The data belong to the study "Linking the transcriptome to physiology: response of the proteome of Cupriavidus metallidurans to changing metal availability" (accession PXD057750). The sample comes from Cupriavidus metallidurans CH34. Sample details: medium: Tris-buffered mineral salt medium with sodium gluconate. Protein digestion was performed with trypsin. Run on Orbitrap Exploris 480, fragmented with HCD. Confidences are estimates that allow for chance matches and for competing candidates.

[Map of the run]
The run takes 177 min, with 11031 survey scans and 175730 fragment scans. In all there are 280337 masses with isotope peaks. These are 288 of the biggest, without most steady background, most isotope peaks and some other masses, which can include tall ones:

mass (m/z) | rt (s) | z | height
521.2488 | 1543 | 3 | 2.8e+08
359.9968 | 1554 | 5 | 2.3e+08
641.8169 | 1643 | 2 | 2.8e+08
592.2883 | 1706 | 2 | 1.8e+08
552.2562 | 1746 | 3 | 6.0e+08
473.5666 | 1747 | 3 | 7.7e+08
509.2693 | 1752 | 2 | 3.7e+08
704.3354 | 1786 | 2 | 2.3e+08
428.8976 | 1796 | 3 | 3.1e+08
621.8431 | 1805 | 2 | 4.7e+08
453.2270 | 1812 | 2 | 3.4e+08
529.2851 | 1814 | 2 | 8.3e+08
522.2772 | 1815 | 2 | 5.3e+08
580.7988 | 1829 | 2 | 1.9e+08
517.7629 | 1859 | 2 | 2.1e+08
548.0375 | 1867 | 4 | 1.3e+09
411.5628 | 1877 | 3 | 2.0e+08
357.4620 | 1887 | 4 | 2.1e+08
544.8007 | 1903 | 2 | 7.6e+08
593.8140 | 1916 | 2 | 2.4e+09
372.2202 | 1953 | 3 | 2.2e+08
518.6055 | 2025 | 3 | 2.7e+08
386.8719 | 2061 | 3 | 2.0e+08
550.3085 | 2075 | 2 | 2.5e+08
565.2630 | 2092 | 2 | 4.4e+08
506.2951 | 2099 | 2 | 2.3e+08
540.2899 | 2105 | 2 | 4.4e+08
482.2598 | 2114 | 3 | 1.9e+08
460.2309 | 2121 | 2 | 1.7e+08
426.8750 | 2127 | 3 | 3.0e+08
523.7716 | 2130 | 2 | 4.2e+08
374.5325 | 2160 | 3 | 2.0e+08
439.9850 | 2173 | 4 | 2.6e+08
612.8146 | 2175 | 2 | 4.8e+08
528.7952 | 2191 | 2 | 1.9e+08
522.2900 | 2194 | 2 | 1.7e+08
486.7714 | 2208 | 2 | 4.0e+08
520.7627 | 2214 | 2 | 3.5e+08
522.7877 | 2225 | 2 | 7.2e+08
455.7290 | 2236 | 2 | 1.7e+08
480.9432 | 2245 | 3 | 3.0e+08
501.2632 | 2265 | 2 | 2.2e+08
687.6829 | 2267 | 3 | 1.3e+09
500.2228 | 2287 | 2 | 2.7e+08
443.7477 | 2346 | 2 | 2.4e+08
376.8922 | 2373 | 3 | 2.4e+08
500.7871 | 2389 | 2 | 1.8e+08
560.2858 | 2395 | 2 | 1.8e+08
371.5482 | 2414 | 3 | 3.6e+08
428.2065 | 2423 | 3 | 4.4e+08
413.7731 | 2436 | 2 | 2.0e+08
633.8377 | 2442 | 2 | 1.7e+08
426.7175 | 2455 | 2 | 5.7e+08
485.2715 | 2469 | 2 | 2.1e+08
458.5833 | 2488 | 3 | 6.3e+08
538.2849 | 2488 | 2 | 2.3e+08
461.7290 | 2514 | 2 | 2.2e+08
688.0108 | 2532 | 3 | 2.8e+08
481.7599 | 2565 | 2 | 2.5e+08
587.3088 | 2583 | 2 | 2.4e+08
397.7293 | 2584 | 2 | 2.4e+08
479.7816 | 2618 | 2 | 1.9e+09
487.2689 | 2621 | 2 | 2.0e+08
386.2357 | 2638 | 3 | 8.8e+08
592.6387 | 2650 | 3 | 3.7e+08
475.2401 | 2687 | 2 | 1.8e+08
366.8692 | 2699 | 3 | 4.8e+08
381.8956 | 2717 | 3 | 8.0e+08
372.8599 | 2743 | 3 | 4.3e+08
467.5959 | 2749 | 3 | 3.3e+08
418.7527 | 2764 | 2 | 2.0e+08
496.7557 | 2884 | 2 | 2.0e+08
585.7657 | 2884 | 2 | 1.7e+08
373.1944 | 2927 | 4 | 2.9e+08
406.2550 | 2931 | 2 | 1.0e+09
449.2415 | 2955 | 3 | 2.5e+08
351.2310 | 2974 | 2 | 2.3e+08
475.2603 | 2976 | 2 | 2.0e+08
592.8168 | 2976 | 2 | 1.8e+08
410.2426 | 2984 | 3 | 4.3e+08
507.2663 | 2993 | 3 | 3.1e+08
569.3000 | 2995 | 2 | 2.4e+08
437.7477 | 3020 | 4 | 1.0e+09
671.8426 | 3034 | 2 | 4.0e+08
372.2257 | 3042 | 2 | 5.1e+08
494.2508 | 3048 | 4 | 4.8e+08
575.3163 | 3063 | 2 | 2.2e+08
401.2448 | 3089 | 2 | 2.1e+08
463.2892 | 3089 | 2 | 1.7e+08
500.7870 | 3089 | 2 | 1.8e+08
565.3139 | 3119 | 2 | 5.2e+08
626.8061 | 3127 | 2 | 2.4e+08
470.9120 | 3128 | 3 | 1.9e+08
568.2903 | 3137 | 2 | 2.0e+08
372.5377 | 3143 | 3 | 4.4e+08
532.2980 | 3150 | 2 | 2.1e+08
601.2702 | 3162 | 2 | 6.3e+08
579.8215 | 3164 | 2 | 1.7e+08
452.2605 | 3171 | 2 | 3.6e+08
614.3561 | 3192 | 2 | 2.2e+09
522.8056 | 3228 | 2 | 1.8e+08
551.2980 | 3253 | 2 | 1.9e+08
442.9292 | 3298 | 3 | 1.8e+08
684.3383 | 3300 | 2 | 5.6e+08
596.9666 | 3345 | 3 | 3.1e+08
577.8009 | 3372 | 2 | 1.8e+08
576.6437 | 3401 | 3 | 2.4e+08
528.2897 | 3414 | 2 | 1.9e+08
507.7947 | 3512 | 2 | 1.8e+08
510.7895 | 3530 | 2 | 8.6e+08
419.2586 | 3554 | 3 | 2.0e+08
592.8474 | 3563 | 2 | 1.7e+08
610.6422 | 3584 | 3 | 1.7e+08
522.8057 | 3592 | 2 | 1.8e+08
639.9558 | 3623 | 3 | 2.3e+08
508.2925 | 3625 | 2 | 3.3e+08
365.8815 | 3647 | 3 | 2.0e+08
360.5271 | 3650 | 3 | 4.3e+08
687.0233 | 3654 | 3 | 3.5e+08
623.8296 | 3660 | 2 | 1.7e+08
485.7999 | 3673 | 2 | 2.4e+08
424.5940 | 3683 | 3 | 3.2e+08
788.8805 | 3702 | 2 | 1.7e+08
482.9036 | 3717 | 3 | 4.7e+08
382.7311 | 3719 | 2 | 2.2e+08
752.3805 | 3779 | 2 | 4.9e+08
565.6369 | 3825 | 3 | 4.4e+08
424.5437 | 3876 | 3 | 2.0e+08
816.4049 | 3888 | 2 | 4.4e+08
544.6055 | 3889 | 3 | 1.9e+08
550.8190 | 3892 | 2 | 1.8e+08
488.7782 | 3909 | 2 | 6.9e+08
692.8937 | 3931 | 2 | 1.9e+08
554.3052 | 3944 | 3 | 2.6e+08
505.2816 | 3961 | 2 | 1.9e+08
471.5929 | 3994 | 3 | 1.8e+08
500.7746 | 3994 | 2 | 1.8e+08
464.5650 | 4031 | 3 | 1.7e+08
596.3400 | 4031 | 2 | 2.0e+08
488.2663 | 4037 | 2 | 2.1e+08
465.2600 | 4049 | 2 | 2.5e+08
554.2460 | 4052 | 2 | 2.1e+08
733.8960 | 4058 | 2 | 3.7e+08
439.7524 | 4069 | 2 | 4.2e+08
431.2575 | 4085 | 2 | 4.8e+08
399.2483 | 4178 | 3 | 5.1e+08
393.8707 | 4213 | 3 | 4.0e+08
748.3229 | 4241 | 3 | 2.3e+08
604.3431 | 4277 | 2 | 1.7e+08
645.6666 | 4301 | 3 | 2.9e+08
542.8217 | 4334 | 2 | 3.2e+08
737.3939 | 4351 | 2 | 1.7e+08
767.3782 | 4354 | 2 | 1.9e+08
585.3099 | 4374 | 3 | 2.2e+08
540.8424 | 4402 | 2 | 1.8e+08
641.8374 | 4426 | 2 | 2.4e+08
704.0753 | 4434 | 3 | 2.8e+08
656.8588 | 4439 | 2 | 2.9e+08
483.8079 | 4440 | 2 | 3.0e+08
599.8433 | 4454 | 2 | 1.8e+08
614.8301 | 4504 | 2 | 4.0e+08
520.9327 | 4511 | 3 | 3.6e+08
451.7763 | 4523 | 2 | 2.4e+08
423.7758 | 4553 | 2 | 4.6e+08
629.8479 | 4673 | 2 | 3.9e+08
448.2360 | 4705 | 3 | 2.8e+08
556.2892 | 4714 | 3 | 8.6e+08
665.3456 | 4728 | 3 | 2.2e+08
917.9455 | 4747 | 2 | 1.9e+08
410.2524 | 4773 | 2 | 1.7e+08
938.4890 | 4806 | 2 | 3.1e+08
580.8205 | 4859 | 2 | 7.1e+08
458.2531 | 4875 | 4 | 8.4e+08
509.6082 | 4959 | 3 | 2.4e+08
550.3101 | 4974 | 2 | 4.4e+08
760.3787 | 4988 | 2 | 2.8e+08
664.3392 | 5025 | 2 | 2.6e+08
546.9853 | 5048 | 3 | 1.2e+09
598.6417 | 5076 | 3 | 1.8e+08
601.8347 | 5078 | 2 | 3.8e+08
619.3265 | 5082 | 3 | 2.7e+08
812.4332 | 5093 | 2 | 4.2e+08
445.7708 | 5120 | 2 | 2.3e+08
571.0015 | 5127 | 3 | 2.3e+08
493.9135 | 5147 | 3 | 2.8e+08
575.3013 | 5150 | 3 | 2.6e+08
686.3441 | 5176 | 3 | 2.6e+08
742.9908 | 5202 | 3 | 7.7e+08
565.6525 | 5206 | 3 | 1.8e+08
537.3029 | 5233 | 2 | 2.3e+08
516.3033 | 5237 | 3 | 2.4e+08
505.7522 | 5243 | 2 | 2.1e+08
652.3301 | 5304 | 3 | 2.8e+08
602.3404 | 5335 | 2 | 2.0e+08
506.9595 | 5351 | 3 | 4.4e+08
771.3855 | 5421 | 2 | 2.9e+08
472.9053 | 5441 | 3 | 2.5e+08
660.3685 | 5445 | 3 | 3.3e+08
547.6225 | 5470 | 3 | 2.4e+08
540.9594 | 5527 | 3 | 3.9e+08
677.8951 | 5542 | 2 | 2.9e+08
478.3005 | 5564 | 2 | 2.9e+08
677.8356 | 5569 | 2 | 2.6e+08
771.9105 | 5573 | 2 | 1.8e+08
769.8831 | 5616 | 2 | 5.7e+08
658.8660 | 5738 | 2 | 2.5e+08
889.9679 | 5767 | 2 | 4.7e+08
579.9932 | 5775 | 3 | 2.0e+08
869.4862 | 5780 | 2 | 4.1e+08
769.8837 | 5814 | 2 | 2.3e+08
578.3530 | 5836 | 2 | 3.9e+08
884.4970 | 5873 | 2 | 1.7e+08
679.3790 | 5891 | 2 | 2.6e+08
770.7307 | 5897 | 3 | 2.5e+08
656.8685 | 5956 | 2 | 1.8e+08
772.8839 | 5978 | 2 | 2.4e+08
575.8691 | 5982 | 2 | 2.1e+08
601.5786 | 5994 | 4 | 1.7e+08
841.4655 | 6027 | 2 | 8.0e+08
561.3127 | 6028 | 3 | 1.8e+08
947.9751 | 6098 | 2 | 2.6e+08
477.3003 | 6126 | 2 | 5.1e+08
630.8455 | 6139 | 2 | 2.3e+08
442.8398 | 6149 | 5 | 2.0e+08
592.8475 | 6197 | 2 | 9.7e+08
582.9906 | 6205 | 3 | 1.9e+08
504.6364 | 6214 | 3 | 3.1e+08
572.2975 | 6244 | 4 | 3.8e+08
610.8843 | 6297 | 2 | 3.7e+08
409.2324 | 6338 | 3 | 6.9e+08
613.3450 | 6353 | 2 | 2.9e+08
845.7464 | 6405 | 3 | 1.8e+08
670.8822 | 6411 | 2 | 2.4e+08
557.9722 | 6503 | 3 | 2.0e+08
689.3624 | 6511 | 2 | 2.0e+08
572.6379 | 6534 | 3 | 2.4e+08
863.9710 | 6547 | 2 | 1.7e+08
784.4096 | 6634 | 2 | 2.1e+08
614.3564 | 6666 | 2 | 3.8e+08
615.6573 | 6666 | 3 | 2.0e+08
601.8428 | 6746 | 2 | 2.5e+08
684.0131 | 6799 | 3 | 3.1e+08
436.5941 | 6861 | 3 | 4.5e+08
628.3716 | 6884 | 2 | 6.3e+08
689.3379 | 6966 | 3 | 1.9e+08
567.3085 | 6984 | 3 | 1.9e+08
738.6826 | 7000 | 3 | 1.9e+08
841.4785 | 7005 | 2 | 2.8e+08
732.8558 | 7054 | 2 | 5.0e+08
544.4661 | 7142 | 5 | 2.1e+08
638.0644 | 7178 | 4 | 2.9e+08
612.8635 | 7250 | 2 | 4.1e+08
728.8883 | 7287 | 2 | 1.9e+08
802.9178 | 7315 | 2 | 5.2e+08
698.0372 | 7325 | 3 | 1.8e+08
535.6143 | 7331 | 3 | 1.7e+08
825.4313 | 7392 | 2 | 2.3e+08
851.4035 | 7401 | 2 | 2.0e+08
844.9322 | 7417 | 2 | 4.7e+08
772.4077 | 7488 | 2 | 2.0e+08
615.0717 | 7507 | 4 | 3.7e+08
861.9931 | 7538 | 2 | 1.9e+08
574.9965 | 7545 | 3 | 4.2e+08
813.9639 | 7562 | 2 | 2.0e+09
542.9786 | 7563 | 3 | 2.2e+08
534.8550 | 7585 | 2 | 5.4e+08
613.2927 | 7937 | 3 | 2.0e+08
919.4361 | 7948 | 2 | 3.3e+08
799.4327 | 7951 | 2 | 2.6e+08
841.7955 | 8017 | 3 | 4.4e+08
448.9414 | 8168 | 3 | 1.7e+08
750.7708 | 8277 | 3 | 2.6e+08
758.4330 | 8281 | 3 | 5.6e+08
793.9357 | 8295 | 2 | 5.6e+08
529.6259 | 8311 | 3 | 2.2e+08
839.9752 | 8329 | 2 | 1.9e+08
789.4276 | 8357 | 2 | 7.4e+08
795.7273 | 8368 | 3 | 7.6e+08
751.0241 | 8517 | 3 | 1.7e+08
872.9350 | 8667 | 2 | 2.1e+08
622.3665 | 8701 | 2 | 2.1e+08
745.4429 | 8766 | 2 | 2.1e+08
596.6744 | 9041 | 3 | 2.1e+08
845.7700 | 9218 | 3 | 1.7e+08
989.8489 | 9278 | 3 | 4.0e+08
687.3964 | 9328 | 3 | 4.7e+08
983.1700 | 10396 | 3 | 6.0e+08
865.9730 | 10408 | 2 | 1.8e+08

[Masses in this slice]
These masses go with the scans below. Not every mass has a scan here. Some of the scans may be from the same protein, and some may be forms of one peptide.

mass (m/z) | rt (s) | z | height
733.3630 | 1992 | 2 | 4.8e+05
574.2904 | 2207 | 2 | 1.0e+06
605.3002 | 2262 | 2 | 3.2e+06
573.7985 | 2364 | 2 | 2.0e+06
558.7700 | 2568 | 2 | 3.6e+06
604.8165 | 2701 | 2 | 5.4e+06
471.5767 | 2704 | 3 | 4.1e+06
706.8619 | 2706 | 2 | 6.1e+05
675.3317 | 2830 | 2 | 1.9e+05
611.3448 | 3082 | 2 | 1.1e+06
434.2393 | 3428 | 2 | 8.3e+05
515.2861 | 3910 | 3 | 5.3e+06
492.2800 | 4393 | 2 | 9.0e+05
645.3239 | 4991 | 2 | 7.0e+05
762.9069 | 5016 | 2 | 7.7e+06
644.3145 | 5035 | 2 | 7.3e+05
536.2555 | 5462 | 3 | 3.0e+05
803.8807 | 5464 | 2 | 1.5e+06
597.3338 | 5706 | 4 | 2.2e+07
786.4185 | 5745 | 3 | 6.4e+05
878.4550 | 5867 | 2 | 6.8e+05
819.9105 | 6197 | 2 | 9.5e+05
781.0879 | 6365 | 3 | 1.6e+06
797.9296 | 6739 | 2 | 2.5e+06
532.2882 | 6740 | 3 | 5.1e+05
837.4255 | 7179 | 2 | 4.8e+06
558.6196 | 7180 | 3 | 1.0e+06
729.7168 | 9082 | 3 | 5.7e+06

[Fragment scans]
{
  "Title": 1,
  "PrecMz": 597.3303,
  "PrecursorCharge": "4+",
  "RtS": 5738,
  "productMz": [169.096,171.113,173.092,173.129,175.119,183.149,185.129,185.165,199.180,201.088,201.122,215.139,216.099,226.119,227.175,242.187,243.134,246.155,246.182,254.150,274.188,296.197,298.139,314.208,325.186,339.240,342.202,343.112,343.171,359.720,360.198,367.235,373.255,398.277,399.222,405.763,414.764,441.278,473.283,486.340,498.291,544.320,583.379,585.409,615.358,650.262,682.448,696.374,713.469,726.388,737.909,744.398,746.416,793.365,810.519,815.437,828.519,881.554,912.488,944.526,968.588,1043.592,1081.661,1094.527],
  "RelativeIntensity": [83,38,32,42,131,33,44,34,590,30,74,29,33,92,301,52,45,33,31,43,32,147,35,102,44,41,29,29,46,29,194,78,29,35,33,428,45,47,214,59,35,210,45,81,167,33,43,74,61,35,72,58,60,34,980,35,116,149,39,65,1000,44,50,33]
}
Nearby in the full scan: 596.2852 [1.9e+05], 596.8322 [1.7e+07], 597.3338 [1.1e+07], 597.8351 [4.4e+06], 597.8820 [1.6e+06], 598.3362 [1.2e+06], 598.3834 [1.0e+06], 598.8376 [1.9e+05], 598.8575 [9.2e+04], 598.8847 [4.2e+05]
Best hit: IKLEVVSLDDKYAPAEAAINAR, secure
Matched peaks: y1 175.119, b2 242.187, y2 246.155, int(PAE) 298.139, int(LEV) 342.202, y3-NH3 343.171, y3 360.198, y4 473.283, y5 544.320, b5 583.379, y6 615.358, b6 682.448, y7-H2O 726.388, b13^2 737.909, y7 744.398, y8 815.437, y9 912.488

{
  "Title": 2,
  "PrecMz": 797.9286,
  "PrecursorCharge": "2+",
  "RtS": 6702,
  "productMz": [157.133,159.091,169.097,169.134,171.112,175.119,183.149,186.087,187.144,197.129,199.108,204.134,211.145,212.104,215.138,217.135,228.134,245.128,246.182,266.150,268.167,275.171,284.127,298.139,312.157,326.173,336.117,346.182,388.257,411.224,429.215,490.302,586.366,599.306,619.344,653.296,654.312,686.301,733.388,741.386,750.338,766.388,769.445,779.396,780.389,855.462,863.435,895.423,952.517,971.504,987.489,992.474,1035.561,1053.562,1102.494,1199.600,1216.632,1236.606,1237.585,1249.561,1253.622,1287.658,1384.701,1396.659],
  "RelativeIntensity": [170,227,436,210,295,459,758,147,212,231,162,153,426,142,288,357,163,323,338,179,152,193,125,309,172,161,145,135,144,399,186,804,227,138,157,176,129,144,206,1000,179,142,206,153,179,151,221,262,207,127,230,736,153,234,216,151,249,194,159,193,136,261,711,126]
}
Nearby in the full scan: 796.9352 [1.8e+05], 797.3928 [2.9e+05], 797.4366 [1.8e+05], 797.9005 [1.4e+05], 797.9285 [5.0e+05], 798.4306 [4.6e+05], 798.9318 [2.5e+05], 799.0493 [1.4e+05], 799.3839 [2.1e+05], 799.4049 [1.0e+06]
Best hit: IPPAYTGYIEPFVK, secure
Matched peaks: a2 183.149, b2 211.145, y2 246.182, int(PPA) 266.150, int(PPAY) 429.215, y4 490.302, y5 619.344, int(PAYTGY) 653.296, y13^2 741.386, b8 863.435, y8 952.517, y9-H2O 1035.561, y9 1053.562, y10-NH3 1199.600, y10 1216.632, y11 1287.658, y12 1384.701

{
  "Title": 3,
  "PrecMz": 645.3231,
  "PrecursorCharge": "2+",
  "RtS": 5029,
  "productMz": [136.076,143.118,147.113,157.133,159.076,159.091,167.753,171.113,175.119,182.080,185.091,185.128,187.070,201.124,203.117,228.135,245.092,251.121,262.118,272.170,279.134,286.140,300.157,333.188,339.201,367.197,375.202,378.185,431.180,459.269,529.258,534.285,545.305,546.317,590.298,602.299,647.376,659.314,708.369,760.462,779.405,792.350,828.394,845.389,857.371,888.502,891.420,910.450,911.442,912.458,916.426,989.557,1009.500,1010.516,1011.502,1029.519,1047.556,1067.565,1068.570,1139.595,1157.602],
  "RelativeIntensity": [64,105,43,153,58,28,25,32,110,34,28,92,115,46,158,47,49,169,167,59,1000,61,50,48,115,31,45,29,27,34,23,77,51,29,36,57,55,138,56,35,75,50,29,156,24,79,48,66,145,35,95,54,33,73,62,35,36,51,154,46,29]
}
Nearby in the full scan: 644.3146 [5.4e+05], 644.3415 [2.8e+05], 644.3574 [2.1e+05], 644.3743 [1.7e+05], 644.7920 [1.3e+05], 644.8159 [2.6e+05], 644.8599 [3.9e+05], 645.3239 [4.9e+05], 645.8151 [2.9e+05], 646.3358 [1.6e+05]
Best hit: FMVMAYSSVPR isolated at M+2, probable
Matched peaks: imm. Y 136.076, y1 175.119, a2 251.121, y2 272.170, b3 378.185, y5 545.305, y6 708.369, y7 779.405, y8 910.450

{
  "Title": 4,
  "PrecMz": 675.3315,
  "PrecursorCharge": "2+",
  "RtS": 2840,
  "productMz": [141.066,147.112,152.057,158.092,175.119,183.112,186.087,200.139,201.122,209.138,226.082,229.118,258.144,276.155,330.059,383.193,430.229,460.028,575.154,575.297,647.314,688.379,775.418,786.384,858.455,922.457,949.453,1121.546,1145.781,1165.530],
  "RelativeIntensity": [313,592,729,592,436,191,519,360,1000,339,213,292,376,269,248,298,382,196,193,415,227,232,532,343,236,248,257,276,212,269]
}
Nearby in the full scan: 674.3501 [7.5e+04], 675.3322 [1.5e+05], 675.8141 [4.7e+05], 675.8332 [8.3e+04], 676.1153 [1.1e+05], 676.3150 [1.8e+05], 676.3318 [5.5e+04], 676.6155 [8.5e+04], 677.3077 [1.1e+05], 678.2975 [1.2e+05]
Best hit: EVATYAN(+0.98)GIGPEK, probable
Matched peaks: y1 147.112, a2 201.122, b2 229.118, y2-H2O 258.144, y2 276.155, b4-H2O 383.193, y4 430.229, y9 949.453, y11 1121.546

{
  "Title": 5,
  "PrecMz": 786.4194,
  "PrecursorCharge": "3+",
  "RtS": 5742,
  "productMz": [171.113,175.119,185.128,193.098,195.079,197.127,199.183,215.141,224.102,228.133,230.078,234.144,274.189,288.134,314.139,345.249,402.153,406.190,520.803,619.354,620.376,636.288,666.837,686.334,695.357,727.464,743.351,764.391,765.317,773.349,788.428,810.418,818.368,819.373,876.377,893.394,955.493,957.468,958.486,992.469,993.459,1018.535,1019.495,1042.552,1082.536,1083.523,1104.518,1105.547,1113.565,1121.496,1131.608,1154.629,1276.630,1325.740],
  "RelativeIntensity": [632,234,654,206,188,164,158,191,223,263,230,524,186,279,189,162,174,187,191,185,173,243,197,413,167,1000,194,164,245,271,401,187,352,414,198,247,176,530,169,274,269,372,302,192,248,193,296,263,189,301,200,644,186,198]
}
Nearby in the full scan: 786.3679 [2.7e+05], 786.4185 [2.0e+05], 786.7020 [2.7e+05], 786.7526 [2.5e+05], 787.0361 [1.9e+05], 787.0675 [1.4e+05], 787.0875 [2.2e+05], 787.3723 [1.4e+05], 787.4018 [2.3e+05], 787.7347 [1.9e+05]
Best hit: AIADKPDVM(+15.99)FVGGPSEPTALVVK, probable
Matched peaks: b2 185.128, y3 345.249, y10^2 520.803, y7 727.464, b9 957.468, y20-H2O^2 1042.552, b10 1104.518, y12 1154.629

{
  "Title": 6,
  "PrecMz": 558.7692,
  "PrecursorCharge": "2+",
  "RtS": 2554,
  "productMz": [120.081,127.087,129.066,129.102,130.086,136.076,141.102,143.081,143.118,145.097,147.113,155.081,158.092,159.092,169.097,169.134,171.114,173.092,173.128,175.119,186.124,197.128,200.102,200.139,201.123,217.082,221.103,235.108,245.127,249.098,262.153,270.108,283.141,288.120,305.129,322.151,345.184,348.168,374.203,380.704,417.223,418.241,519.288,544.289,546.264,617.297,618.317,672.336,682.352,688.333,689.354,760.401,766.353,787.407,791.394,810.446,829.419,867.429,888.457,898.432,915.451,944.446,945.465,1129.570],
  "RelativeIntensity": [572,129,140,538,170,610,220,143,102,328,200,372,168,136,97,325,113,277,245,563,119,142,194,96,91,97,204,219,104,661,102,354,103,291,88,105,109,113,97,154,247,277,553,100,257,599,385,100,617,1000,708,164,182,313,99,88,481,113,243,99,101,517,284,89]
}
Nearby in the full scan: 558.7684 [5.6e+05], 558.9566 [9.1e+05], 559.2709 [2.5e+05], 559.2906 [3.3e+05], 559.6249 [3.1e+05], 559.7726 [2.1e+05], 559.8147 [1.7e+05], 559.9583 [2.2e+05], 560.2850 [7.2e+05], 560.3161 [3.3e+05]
Best hit: ATDFYTGVSR, secure
Matched peaks: imm. F 120.081, imm. Y 136.076, a2 145.097, b2-H2O 155.081, y1-NH3 158.092, b2 173.092, y1 175.119, y2-NH3 245.127, y2 262.153, b3-H2O 270.108, b3 288.120, y4 418.241, y5 519.288, y6 682.352, y7 829.419, y8 944.446

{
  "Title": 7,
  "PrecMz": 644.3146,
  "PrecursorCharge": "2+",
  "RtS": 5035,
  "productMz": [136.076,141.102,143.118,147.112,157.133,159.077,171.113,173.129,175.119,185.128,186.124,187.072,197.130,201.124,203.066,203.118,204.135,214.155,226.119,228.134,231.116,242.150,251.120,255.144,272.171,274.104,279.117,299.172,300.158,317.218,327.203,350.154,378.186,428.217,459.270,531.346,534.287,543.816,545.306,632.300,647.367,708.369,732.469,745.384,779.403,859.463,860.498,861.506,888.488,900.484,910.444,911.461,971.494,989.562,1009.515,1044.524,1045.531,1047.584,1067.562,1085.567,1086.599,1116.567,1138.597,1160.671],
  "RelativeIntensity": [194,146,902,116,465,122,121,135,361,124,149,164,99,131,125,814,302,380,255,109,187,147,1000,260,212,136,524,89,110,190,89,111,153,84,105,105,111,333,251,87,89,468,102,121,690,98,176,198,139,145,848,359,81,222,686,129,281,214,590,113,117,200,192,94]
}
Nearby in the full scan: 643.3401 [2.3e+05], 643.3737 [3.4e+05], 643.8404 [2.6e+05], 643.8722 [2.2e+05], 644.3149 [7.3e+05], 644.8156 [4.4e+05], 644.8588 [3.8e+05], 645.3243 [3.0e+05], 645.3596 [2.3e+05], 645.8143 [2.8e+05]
Best hit: FMVMAYSSVPR, secure
Matched peaks: imm. Y 136.076, y1 175.119, a2 251.120, y2-NH3 255.144, y2 272.171, b2 279.117, b3 378.186, y5 545.306, y6 708.369, y7 779.403, y8 910.444, y9 1009.515

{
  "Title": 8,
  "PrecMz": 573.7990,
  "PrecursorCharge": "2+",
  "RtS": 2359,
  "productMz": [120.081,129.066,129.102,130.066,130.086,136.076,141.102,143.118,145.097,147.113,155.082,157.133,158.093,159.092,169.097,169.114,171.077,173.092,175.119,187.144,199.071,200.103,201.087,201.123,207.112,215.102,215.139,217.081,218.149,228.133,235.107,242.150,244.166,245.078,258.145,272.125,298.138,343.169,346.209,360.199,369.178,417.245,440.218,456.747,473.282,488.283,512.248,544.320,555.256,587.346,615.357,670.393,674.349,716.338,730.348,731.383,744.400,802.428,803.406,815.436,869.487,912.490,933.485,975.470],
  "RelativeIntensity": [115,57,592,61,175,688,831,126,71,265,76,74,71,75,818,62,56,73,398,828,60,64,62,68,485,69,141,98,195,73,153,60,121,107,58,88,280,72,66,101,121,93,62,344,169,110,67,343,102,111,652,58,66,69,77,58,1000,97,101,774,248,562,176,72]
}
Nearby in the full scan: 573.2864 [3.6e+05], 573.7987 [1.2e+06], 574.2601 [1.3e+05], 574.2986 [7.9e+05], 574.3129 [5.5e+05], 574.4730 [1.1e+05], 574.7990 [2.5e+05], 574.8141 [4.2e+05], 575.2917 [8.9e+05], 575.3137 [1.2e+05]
Against scan 1, this peptide measures about 1239.71 Da lighter. Shared peaks include that scan's y1, y3, y4, y5, y6, y7, y8 and y9.
Best hit: YAPAEAAINAR, secure
Matched peaks: imm. Y 136.076, int(AP-CO) 141.102, y1-NH3 158.093, int(AP) 169.097, int(AE-CO) 173.092, y1 175.119, int(AE) 201.087, a2 207.112, int(IN) 228.133, b2 235.107, int(AEA) 272.125, int(PAE) 298.138, y3-NH3 343.169, y3 360.199, int(APAE) 369.178, y9^2 456.747, y4 473.282, y5 544.320, y6 615.357, y7 744.400, y8 815.436, y9 912.490
Probably co-isolated: TIGAAM(+15.99)VAAGAAK [z=2] - y1 147.113, b2 215.139, y2 218.149, y4 346.209, y5 417.245, y6 488.283, y11 933.485

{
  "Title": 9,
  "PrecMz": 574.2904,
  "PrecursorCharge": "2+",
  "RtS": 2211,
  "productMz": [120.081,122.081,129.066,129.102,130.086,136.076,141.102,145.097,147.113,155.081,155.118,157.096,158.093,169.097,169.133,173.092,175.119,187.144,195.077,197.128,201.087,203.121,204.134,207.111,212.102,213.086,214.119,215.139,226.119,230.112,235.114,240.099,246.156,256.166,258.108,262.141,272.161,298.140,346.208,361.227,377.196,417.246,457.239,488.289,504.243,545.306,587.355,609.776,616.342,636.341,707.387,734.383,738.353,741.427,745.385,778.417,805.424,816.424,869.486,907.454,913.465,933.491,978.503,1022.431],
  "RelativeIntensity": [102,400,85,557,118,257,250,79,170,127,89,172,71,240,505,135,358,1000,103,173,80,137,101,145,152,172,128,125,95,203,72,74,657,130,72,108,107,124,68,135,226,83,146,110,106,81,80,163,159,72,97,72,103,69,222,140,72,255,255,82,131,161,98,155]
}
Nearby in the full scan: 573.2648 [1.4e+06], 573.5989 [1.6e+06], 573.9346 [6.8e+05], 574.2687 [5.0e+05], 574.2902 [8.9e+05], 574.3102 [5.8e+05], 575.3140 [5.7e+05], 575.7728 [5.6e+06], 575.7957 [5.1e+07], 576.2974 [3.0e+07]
Compared with scan 8, this peptide measures about 0.98 Da heavier. Recurring here: that scan's y1. Moved by the same mass: scan 8's y5 to 545.306, y6 to 616.342, y7 to 745.385, y8 to 816.424, y9 to 913.465.
Best hit: YAPAEAAIN(+0.98)AR, secure
Matched peaks: imm. Y 136.076, y1-NH3 158.093, y1 175.119, a2 207.111, y2 246.156, int(AAI) 256.166, int(PAE) 298.140, y9^2 457.239, y5 545.306, y6 616.342, y7 745.385, y8 816.424, y9 913.465

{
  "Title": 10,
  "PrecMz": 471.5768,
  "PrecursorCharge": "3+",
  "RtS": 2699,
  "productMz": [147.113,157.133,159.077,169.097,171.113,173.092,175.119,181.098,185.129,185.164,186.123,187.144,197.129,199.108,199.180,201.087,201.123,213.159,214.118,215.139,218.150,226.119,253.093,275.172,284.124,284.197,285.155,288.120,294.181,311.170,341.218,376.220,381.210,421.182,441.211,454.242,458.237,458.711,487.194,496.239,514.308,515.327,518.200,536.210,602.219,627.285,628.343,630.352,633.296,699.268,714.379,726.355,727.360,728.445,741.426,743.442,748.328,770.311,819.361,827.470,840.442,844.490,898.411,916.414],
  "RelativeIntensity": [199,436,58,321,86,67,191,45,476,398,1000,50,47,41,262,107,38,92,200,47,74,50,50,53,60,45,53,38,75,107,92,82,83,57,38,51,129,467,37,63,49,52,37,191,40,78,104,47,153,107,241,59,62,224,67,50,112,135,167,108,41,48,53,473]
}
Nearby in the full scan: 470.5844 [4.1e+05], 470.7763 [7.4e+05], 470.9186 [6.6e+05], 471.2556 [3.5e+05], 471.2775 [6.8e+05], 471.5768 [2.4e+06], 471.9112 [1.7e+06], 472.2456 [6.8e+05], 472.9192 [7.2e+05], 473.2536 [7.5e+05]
Best hit: NVALVPADHDYAK, secure
Matched peaks: y1 147.113, a2 186.123, y2-NH3 201.123, b2 214.118, y2 218.150, int(PAD) 284.124, int(VAL) 284.197, b3 285.155, y3 381.210, int(PADH) 421.182, y8^2 458.711, int(HDYA) 487.194, y4 496.239, int(PADHD) 536.210, y5 633.296, int(PADHDY) 699.268, y6 748.328, y7 819.361, y8-H2O 898.411, y8 916.414

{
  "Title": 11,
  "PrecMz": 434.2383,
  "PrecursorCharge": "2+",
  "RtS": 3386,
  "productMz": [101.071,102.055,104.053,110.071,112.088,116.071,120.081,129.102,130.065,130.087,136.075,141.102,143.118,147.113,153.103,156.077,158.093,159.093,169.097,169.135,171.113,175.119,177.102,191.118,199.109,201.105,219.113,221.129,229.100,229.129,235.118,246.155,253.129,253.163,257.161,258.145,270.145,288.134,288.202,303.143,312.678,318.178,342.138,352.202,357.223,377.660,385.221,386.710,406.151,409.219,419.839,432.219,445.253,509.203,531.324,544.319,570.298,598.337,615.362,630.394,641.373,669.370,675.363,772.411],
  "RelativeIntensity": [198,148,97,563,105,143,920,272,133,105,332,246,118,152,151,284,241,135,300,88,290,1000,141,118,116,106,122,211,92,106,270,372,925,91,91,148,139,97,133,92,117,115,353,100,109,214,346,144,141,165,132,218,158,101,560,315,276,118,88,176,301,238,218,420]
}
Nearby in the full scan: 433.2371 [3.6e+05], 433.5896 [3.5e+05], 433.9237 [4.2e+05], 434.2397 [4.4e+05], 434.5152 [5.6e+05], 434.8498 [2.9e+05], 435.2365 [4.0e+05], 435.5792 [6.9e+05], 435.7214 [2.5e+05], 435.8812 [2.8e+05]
Best hit: TPAVFVPH, probable
Matched peaks: imm. H 110.071, imm. F 120.081, y1 156.077, a2 171.113, b2 199.109, y2-H2O 235.118, y2 253.129, b3 270.145, y3 352.202, y5 598.337, b6 615.362, y6 669.370

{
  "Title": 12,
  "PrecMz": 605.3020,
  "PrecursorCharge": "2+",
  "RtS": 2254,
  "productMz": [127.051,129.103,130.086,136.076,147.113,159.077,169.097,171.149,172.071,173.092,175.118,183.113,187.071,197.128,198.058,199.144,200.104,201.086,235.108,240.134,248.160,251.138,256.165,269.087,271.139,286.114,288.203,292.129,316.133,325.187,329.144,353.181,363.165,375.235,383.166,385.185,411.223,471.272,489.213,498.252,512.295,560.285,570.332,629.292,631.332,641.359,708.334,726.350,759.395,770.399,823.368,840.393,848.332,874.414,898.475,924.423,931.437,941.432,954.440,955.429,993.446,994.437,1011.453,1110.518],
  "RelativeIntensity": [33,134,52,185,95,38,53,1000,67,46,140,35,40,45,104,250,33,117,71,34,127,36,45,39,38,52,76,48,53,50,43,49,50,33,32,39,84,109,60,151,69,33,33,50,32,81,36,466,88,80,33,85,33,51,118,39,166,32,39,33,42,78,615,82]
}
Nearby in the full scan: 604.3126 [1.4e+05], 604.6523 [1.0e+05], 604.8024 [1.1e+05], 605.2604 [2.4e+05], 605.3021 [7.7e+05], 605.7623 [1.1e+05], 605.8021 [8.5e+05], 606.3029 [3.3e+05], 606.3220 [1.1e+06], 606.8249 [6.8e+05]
Best hit: VVGNNPMSYTK, secure
Matched peaks: y1-H2O 129.103, y1-NH3 130.086, imm. Y 136.076, y1 147.113, a2 171.149, int(GN) 172.071, b2 199.144, y2 248.160, b3 256.165, int(VGN) 271.139, int(GNN) 286.114, int(PMS) 316.133, b4-NH3 353.181, int(GNNP) 383.166, int(VGNN) 385.185, y3 411.223, y4 498.252, y5 629.292, y6-H2O 708.334, y6 726.350, y7-NH3 823.368, y7 840.393, y8 954.440, y9-H2O 993.446, y9-NH3 994.437, y9 1011.453, y10 1110.518

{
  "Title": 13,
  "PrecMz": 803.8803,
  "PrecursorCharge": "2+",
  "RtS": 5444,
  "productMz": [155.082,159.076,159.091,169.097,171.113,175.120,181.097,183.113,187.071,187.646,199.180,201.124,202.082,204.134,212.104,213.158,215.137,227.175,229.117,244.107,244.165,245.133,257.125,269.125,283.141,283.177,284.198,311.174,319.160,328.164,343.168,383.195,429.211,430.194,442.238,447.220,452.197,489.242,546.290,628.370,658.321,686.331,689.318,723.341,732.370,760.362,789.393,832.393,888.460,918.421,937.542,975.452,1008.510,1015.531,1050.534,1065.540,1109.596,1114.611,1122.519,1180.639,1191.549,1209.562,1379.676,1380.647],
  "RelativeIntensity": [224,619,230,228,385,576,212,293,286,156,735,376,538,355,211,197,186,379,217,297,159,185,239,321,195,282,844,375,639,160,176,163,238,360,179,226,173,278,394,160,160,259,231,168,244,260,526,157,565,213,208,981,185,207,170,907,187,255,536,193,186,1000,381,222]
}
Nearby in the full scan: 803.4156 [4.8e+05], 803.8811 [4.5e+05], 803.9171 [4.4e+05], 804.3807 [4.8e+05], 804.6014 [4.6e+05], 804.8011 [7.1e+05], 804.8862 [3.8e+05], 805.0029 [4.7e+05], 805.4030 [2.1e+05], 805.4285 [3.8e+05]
Best hit: GGSMADTVVGWVQN(+0.98)GK, secure
Matched peaks: imm. W 159.091, b3 202.082, y2 204.134, y3 319.160, y4-H2O 429.211, y4-NH3 430.194, y4 447.220, y5 546.290, y6 732.370, y7 789.393, y8 888.460

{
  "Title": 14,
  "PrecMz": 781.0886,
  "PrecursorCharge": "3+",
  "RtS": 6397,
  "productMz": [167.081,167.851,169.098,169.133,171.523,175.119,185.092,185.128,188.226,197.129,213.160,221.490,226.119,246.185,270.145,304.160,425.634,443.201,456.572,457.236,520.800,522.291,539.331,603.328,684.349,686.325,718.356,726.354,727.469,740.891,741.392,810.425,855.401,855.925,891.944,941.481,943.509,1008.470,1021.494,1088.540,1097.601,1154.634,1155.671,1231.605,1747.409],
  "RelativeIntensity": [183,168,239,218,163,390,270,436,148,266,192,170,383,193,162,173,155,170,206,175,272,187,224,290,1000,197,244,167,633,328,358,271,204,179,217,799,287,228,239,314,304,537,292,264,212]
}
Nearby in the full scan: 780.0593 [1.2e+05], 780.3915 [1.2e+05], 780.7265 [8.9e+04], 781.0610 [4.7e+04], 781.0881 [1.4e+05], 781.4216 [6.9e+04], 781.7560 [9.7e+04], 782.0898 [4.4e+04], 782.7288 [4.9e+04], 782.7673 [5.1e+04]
Against scan 5, the neutral mass is about 15.99 Da lighter. Shared peaks include that scan's b2, y7, y10^2 and y12. Shifted by that mass: that scan's b9 to 941.481, b10 to 1088.540.
Best hit: AIADKPDVMFVGGPSEPTALVVK, probable
Matched peaks: b2 185.128, y2 246.185, int(PTA) 270.145, y10^2 520.800, y7 727.469, b8 810.425, b9 941.481, b10 1088.540, y11 1097.601, y12 1154.634

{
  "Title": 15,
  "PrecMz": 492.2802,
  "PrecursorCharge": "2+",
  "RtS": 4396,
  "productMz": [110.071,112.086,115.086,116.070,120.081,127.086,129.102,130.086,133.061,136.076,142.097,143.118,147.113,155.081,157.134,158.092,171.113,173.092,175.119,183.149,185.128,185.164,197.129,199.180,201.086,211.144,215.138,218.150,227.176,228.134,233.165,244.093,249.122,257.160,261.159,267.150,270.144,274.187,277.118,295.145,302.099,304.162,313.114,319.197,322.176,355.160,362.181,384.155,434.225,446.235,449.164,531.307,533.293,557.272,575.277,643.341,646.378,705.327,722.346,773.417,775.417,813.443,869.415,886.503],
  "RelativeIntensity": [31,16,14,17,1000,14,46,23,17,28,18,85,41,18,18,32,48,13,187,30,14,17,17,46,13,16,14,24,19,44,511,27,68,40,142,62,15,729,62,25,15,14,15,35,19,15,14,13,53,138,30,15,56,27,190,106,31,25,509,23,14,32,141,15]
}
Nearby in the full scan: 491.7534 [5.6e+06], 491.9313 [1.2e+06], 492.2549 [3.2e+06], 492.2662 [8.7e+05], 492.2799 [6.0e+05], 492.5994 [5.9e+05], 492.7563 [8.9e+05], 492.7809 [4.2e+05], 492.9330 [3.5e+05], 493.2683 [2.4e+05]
Best hit: GIGLPLEER, favoured
Matched peaks: imm. R-NH3 112.086, a2 143.118, y1-NH3 158.092, b2 171.113, y1 175.119, b3 228.134, y2 304.162, y5^2 322.176, y5 643.341, y7 813.443
Probably co-isolated: LIDQSAAEIVDTAK [z=3] - y1 147.113, y2 218.150, b2 227.176, y3 319.197, y4 434.225, y5 533.293, y6 646.378, y7 775.417

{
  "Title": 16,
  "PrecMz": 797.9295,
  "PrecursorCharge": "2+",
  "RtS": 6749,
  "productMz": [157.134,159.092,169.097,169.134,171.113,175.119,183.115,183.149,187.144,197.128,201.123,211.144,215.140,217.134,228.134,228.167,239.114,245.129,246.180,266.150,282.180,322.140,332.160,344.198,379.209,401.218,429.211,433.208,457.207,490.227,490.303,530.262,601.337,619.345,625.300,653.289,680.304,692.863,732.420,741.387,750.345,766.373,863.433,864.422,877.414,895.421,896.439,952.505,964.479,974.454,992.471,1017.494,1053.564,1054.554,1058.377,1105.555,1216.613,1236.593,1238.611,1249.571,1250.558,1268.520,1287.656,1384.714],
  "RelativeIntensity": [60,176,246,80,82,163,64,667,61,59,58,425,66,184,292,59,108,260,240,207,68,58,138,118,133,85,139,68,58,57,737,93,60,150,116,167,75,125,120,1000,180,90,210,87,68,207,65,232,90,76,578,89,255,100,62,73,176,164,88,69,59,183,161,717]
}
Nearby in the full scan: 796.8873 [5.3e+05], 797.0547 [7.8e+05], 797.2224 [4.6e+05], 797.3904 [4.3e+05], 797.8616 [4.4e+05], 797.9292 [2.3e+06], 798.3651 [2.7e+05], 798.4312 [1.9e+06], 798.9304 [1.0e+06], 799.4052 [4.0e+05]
Same precursor as scan 2. Shared peaks include scan 2's y4, y5, y8, y9, y10, y11, y12 and y13^2.
Best hit: IPPAYTGYIEPFVK, secure
Matched peaks: int(PA) 169.097, a2 183.149, b2 211.144, int(PF-CO) 217.134, int(PF) 245.129, y2 246.180, int(PPA) 266.150, int(YTG) 322.140, int(PAY) 332.160, int(PFV) 344.198, int(PPAY) 429.211, int(PAYT) 433.208, int(PAYTG) 490.227, y4 490.303, int(PPAYT) 530.262, y5-H2O 601.337, y5 619.345, int(PAYTGY) 653.289, y12^2 692.863, y6 732.420, y13^2 741.387, b8 863.433, y8 952.505, y9 1053.564, b10 1105.555, y10 1216.613, y11 1287.656, y12 1384.714

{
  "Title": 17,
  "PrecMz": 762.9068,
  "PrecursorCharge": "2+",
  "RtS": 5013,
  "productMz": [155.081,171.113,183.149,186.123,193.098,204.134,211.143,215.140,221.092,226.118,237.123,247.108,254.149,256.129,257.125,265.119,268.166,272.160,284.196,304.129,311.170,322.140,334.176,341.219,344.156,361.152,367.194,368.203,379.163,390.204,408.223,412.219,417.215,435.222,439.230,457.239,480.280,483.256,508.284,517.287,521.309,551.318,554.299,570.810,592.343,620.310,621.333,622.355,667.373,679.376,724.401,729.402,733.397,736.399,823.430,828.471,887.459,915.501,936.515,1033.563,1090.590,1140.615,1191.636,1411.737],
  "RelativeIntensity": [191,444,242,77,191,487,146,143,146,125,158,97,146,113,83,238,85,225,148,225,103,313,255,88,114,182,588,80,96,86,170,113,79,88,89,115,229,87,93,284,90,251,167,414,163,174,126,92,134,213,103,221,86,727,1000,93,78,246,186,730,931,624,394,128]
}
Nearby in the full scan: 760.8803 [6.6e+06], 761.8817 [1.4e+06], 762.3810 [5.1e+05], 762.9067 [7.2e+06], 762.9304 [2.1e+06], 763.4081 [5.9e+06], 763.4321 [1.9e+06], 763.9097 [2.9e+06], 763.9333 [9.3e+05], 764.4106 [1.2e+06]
Best hit: IGYTGPLSGGAALYGK, secure
Matched peaks: int(GP) 155.081, b2 171.113, int(PL-CO) 183.149, y2-H2O 186.123, int(GY-CO) 193.098, y2 204.134, int(PL) 211.143, int(GY) 221.092, int(YT-CO) 237.123, int(YT-H2O) 247.108, int(TGP) 256.129, int(GGAA) 257.125, int(YT) 265.119, int(GPL) 268.166, int(GYT-H2O) 304.129, int(GYT) 322.140, b3 334.176, y3 367.194, int(GYTG) 379.163, y9^2 412.219, b4-H2O 417.215, b4 435.222, y4 480.280, int(PLSGGA) 483.256, y11-H2O^2 508.284, y11^2 517.287, y5 551.318, y6 622.355, y7 679.376, y8 736.399, y9 823.430, y10 936.515, y11 1033.563, y12 1090.590, y13 1191.636

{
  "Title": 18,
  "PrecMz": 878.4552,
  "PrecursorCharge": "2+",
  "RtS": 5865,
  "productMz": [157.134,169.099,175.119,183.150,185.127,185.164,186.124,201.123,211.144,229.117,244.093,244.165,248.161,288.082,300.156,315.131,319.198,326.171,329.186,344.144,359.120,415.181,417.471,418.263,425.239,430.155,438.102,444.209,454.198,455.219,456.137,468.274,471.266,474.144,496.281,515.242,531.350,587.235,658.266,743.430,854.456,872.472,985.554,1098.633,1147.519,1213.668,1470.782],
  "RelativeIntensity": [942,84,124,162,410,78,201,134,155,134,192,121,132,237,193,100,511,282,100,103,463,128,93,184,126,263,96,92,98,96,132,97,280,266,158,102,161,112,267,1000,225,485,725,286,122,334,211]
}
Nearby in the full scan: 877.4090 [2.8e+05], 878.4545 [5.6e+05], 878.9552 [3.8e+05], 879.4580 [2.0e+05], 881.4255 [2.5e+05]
Best hit: AIDDGADIIEPDLVATK, secure
Matched peaks: a2 157.134, b2 185.127, int(ID-CO) 201.123, int(ID) 229.117, int(DGA) 244.093, y2 248.161, int(DDG) 288.082, b3 300.156, y3 319.198, int(PDL) 326.171, int(IDD) 344.144, int(DDGA) 359.120, b4 415.181, y4 418.263, int(PDLV) 425.239, b5-H2O 454.198, y5 531.350, b7 658.266, y7 743.430, y8-H2O 854.456, y8 872.472, y9 985.554, y10 1098.633, y11 1213.668

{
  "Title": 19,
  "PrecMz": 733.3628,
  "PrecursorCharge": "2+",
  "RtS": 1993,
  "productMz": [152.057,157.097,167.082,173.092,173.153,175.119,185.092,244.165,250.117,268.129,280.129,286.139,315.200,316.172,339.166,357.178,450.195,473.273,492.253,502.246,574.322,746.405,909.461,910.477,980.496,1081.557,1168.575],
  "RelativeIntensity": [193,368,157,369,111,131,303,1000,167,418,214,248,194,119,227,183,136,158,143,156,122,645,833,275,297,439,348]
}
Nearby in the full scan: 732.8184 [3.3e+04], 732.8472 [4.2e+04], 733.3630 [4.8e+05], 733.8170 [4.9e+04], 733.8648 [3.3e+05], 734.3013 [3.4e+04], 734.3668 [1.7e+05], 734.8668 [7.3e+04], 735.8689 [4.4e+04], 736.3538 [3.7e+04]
Best hit: EAPSTAYATTSAAPK, secure
Matched peaks: int(PS-CO) 157.097, int(PS-H2O) 167.082, a2 173.092, int(PS) 185.092, y2 244.165, int(PST-H2O) 268.129, b3-H2O 280.129, int(PST) 286.139, y3 315.200, int(APST) 357.178, y5 473.273, y6 574.322, y8 746.405, y9 909.461, y10 980.496, y11 1081.557, y12 1168.575

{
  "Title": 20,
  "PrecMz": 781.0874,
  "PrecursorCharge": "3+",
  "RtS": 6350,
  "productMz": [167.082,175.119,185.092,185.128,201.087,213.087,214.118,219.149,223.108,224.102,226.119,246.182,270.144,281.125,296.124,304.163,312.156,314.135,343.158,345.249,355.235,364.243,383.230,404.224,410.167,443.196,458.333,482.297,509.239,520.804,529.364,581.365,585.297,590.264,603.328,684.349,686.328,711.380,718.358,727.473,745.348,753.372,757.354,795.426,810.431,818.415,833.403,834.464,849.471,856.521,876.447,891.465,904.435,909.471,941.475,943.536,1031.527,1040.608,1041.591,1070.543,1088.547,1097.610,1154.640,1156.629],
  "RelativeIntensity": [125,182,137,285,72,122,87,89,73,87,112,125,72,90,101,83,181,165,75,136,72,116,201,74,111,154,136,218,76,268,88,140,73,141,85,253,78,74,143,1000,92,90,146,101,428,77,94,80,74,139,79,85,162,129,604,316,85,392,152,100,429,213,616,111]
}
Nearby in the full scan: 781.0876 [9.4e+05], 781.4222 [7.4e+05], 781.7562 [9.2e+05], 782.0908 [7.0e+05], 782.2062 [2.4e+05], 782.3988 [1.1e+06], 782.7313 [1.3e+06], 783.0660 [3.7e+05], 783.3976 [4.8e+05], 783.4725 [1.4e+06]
Same precursor as scan 14. Recurring here: scan 14's b8, b9, b10, y2, y7, y10^2, y11 and y12.
Best hit: AIADKPDVMFVGGPSEPTALVVK, secure
Matched peaks: int(PS-H2O) 167.082, int(PS) 185.092, b2 185.128, int(PD) 213.087, int(VGG) 214.118, y2 246.182, int(PTA) 270.144, int(PSE-H2O) 296.124, int(FVG) 304.163, int(PDV) 312.156, int(PSE) 314.135, y3 345.249, y7-H2O^2 355.235, y7^2 364.243, int(PTAL) 383.230, int(PDVM) 443.196, y4 458.333, int(PTALV) 482.297, y10^2 520.804, y5 529.364, int(PTALVV) 581.365, b11-H2O^2 585.297, int(PDVMF) 590.264, b7 711.380, y7 727.473, b8 810.431, y8 856.521, b9 941.475, y9 943.536, y10 1040.608, b10-H2O 1070.543, b10 1088.547, y11 1097.610, y12 1154.640

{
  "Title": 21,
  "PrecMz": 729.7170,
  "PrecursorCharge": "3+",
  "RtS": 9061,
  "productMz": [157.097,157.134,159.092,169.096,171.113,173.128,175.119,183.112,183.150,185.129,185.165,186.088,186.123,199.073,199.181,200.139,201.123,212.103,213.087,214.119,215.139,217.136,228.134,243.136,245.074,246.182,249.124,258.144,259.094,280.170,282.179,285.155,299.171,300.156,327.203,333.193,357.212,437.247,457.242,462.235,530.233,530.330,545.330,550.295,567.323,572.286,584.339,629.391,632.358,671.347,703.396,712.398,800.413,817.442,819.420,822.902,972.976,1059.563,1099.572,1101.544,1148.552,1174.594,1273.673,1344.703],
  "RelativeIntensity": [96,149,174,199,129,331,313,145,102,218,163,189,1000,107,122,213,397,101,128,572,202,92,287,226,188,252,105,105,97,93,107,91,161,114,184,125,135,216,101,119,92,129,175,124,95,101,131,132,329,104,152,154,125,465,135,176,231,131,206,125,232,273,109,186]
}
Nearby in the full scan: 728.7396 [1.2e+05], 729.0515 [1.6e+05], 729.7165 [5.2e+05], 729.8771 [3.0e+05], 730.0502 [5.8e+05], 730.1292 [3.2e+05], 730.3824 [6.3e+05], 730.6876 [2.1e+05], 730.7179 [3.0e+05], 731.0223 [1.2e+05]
Best hit: NVLSGIQMAVDEINASGLEVK, secure
Matched peaks: a2 186.123, b2 214.119, y2 246.182, int(LSG) 258.144, int(GIQ) 299.171, int(GLE) 300.156, b3 327.203, y3-H2O 357.212, y5 545.330, b6 584.339, y6 632.358, y7 703.396, b7 712.398, y8-NH3 800.413, y8 817.442, y10 1059.563, y11 1174.594, y12 1273.673, y13 1344.703

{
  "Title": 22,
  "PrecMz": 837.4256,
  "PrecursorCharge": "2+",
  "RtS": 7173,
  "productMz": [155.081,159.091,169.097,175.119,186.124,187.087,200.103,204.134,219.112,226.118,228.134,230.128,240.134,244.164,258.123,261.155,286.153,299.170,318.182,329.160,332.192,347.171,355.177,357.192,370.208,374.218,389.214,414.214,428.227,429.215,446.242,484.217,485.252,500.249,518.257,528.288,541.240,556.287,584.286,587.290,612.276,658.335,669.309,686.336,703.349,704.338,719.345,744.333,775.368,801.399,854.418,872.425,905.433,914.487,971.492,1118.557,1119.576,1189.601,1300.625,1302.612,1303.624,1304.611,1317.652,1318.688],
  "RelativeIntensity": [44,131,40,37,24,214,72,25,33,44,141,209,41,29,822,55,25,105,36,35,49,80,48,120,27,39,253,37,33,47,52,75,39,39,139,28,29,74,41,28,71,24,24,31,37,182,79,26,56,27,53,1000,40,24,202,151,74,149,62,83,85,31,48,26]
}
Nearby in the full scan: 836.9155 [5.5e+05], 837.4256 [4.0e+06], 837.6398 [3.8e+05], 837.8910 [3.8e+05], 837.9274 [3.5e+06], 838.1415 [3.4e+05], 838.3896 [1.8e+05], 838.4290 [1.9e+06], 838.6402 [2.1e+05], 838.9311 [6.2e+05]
Best hit: AWVQAFVPAWEGAGGK, secure
Matched peaks: imm. W 159.091, int(PA) 169.097, y2-H2O 186.124, int(QA) 200.103, y2 204.134, int(AF) 219.112, int(VQ) 228.134, a2 230.128, b2 258.123, y3 261.155, int(WV) 286.153, int(VQA) 299.170, int(AFV) 318.182, y4 332.192, int(QAF) 347.171, int(PAW) 355.177, b3 357.192, y5 389.214, int(WVQ) 414.214, int(VQAF) 446.242, int(PAWE) 484.217, b4 485.252, y6-H2O 500.249, y6 518.257, a5 528.288, int(PAWEG) 541.240, b5 556.287, int(PAWEGA) 612.276, b6 703.349, y7 704.338, y8 775.368, y9-H2O 854.418, y9 872.425, y10 971.492, y11 1118.557, y12 1189.601, y13-NH3 1300.625, y13 1317.652

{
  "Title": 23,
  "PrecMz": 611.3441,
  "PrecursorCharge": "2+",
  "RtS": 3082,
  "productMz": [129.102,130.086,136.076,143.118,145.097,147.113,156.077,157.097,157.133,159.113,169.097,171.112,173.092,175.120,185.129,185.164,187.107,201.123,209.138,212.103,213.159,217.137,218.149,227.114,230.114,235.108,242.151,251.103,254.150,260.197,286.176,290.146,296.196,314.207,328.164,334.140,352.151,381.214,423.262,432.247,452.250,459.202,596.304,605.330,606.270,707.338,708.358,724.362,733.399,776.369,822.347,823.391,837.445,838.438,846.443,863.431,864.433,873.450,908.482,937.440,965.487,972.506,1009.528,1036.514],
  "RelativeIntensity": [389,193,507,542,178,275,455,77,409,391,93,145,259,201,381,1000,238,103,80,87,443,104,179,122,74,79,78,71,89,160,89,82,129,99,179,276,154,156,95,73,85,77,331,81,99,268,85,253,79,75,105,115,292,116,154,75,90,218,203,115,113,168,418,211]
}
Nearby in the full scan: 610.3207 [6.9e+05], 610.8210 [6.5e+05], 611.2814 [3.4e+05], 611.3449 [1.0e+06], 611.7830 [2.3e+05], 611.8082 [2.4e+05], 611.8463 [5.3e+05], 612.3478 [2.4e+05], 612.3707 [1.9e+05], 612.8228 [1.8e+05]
Best hit: LVTALQGSAYAK, secure
Matched peaks: y1-H2O 129.102, y1-NH3 130.086, imm. Y 136.076, y1 147.113, a2 185.164, y2-NH3 201.123, b2 213.159, y2 218.149, int(TAL) 286.176, y6-NH3^2 290.146, b3-H2O 296.196, b3 314.207, y3 381.214, y4 452.250, y6 596.304, y7-NH3 707.338, y7 724.362, y8 837.445, y9 908.482, y10 1009.528

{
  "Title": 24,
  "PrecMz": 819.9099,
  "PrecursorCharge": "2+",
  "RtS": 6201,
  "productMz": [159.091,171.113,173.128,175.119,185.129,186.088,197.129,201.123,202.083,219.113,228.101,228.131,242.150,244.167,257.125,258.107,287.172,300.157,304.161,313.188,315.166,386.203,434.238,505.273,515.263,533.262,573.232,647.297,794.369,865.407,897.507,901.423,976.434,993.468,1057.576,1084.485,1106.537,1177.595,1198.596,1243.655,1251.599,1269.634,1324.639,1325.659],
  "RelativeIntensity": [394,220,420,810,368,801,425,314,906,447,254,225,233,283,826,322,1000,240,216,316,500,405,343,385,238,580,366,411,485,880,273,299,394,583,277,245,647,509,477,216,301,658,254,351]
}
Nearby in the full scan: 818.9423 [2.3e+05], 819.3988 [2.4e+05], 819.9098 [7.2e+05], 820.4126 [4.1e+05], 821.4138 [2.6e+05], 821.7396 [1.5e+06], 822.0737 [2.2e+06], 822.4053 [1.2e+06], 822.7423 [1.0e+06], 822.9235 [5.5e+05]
Best hit: SGGIFALQAFNEQEK, secure
Matched peaks: b3 202.083, a4 287.172, int(ALQ) 313.188, b4 315.166, y3-H2O 386.203, b6-H2O 515.263, b6 533.262, y5 647.297, y6 794.369, y7 865.407, y8-NH3 976.434, y8 993.468, y9 1106.537, y10 1177.595, y11 1324.639

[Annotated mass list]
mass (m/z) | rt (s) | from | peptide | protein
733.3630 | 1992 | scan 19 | EAPSTAYATTSAAPK | glpQ
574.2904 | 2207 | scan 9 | YAPAEAAIN(+0.98)AR | ABC-type branched-chain amino acid transport systems, livK-like periplasmic component (Q1LG82)
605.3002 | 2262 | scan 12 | VVGNNPMSYTK | ABC-type branched-chain amino acid transport systems, livK-like periplasmic component (Q1LG82)
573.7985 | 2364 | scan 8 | YAPAEAAINAR | ABC-type branched-chain amino acid transport systems, livK-like periplasmic component (Q1LG82)
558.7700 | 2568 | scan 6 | ATDFYTGVSR | ABC-type branched-chain amino acid transport systems, livK-like periplasmic component (Q1LG82)
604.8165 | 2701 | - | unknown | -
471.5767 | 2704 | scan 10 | NVALVPADHDYAK | ABC-type branched-chain amino acid transport systems, livK-like periplasmic component (Q1LG82)
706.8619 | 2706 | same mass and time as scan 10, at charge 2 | NVALVPADHDYAK | ABC-type branched-chain amino acid transport systems, livK-like periplasmic component (Q1LG82)
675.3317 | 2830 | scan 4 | EVATYAN(+0.98)GIGPEK | glpQ
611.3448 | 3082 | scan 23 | LVTALQGSAYAK | glpQ
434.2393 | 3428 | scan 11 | TPAVFVPH | ABC-type branched-chain amino acid transport systems, livK-like periplasmic component (Q1LG82)
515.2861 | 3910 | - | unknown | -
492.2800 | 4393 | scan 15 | GIGLPLEER (uncertain) | glpQ, if the peptide is right
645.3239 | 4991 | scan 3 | FMVMAYSSVPR isolated at M+2 | ABC-type branched-chain amino acid transport systems, livK-like periplasmic component (Q1LG82)
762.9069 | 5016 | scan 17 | IGYTGPLSGGAALYGK | ABC-type branched-chain amino acid transport systems, livK-like periplasmic component (Q1LG82)
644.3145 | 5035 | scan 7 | FMVMAYSSVPR | ABC-type branched-chain amino acid transport systems, livK-like periplasmic component (Q1LG82)
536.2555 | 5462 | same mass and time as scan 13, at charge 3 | GGSMADTVVGWVQN(+0.98)GK | ABC-type branched-chain amino acid transport systems, livK-like periplasmic component (Q1LG82)
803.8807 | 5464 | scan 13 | GGSMADTVVGWVQN(+0.98)GK | ABC-type branched-chain amino acid transport systems, livK-like periplasmic component (Q1LG82)
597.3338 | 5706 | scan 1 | IKLEVVSLDDKYAPAEAAINAR | ABC-type branched-chain amino acid transport systems, livK-like periplasmic component (Q1LG82)
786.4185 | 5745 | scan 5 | AIADKPDVM(+15.99)FVGGPSEPTALVVK | ABC-type branched-chain amino acid transport systems, livK-like periplasmic component (Q1LG82)
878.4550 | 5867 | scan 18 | AIDDGADIIEPDLVATK | glpQ
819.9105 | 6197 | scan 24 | SGGIFALQAFNEQEK | ABC-type branched-chain amino acid transport systems, livK-like periplasmic component (Q1LG82)
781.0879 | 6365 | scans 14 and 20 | AIADKPDVMFVGGPSEPTALVVK | ABC-type branched-chain amino acid transport systems, livK-like periplasmic component (Q1LG82)
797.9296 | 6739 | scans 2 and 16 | IPPAYTGYIEPFVK | ABC-type branched-chain amino acid transport systems, livK-like periplasmic component (Q1LG82)
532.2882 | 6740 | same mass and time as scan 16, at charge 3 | IPPAYTGYIEPFVK | ABC-type branched-chain amino acid transport systems, livK-like periplasmic component (Q1LG82)
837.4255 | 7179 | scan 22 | AWVQAFVPAWEGAGGK | ABC-type branched-chain amino acid transport systems, livK-like periplasmic component (Q1LG82)
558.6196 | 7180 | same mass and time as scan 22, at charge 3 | AWVQAFVPAWEGAGGK | ABC-type branched-chain amino acid transport systems, livK-like periplasmic component (Q1LG82)
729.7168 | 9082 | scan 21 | NVLSGIQMAVDEINASGLEVK | ABC-type branched-chain amino acid transport systems, livK-like periplasmic component (Q1LG82)

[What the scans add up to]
- Scans 1, 2, 3, 5, 6, 7, 8, 9, 10, 11, 12, 13, 14, 16, 17, 20, 21, 22 and 24: 14 peptides of ABC-type branched-chain amino acid transport systems, livK-like periplasmic component (Rmet_3976, Q1LG82). These scans cover residues 34-70, 74-95, 103-136, 148-161, 170-242 and 364-379 of its 390 residues.
- Scans 4, 18, 19 and 23: 4 peptides of glycerophosphodiester phosphodiesterase (glpQ, Q1LRB5). These scans cover residues 36-50, 75-91, 211-222 and 286-298 of its 392 residues. Scan 15 may belong here too.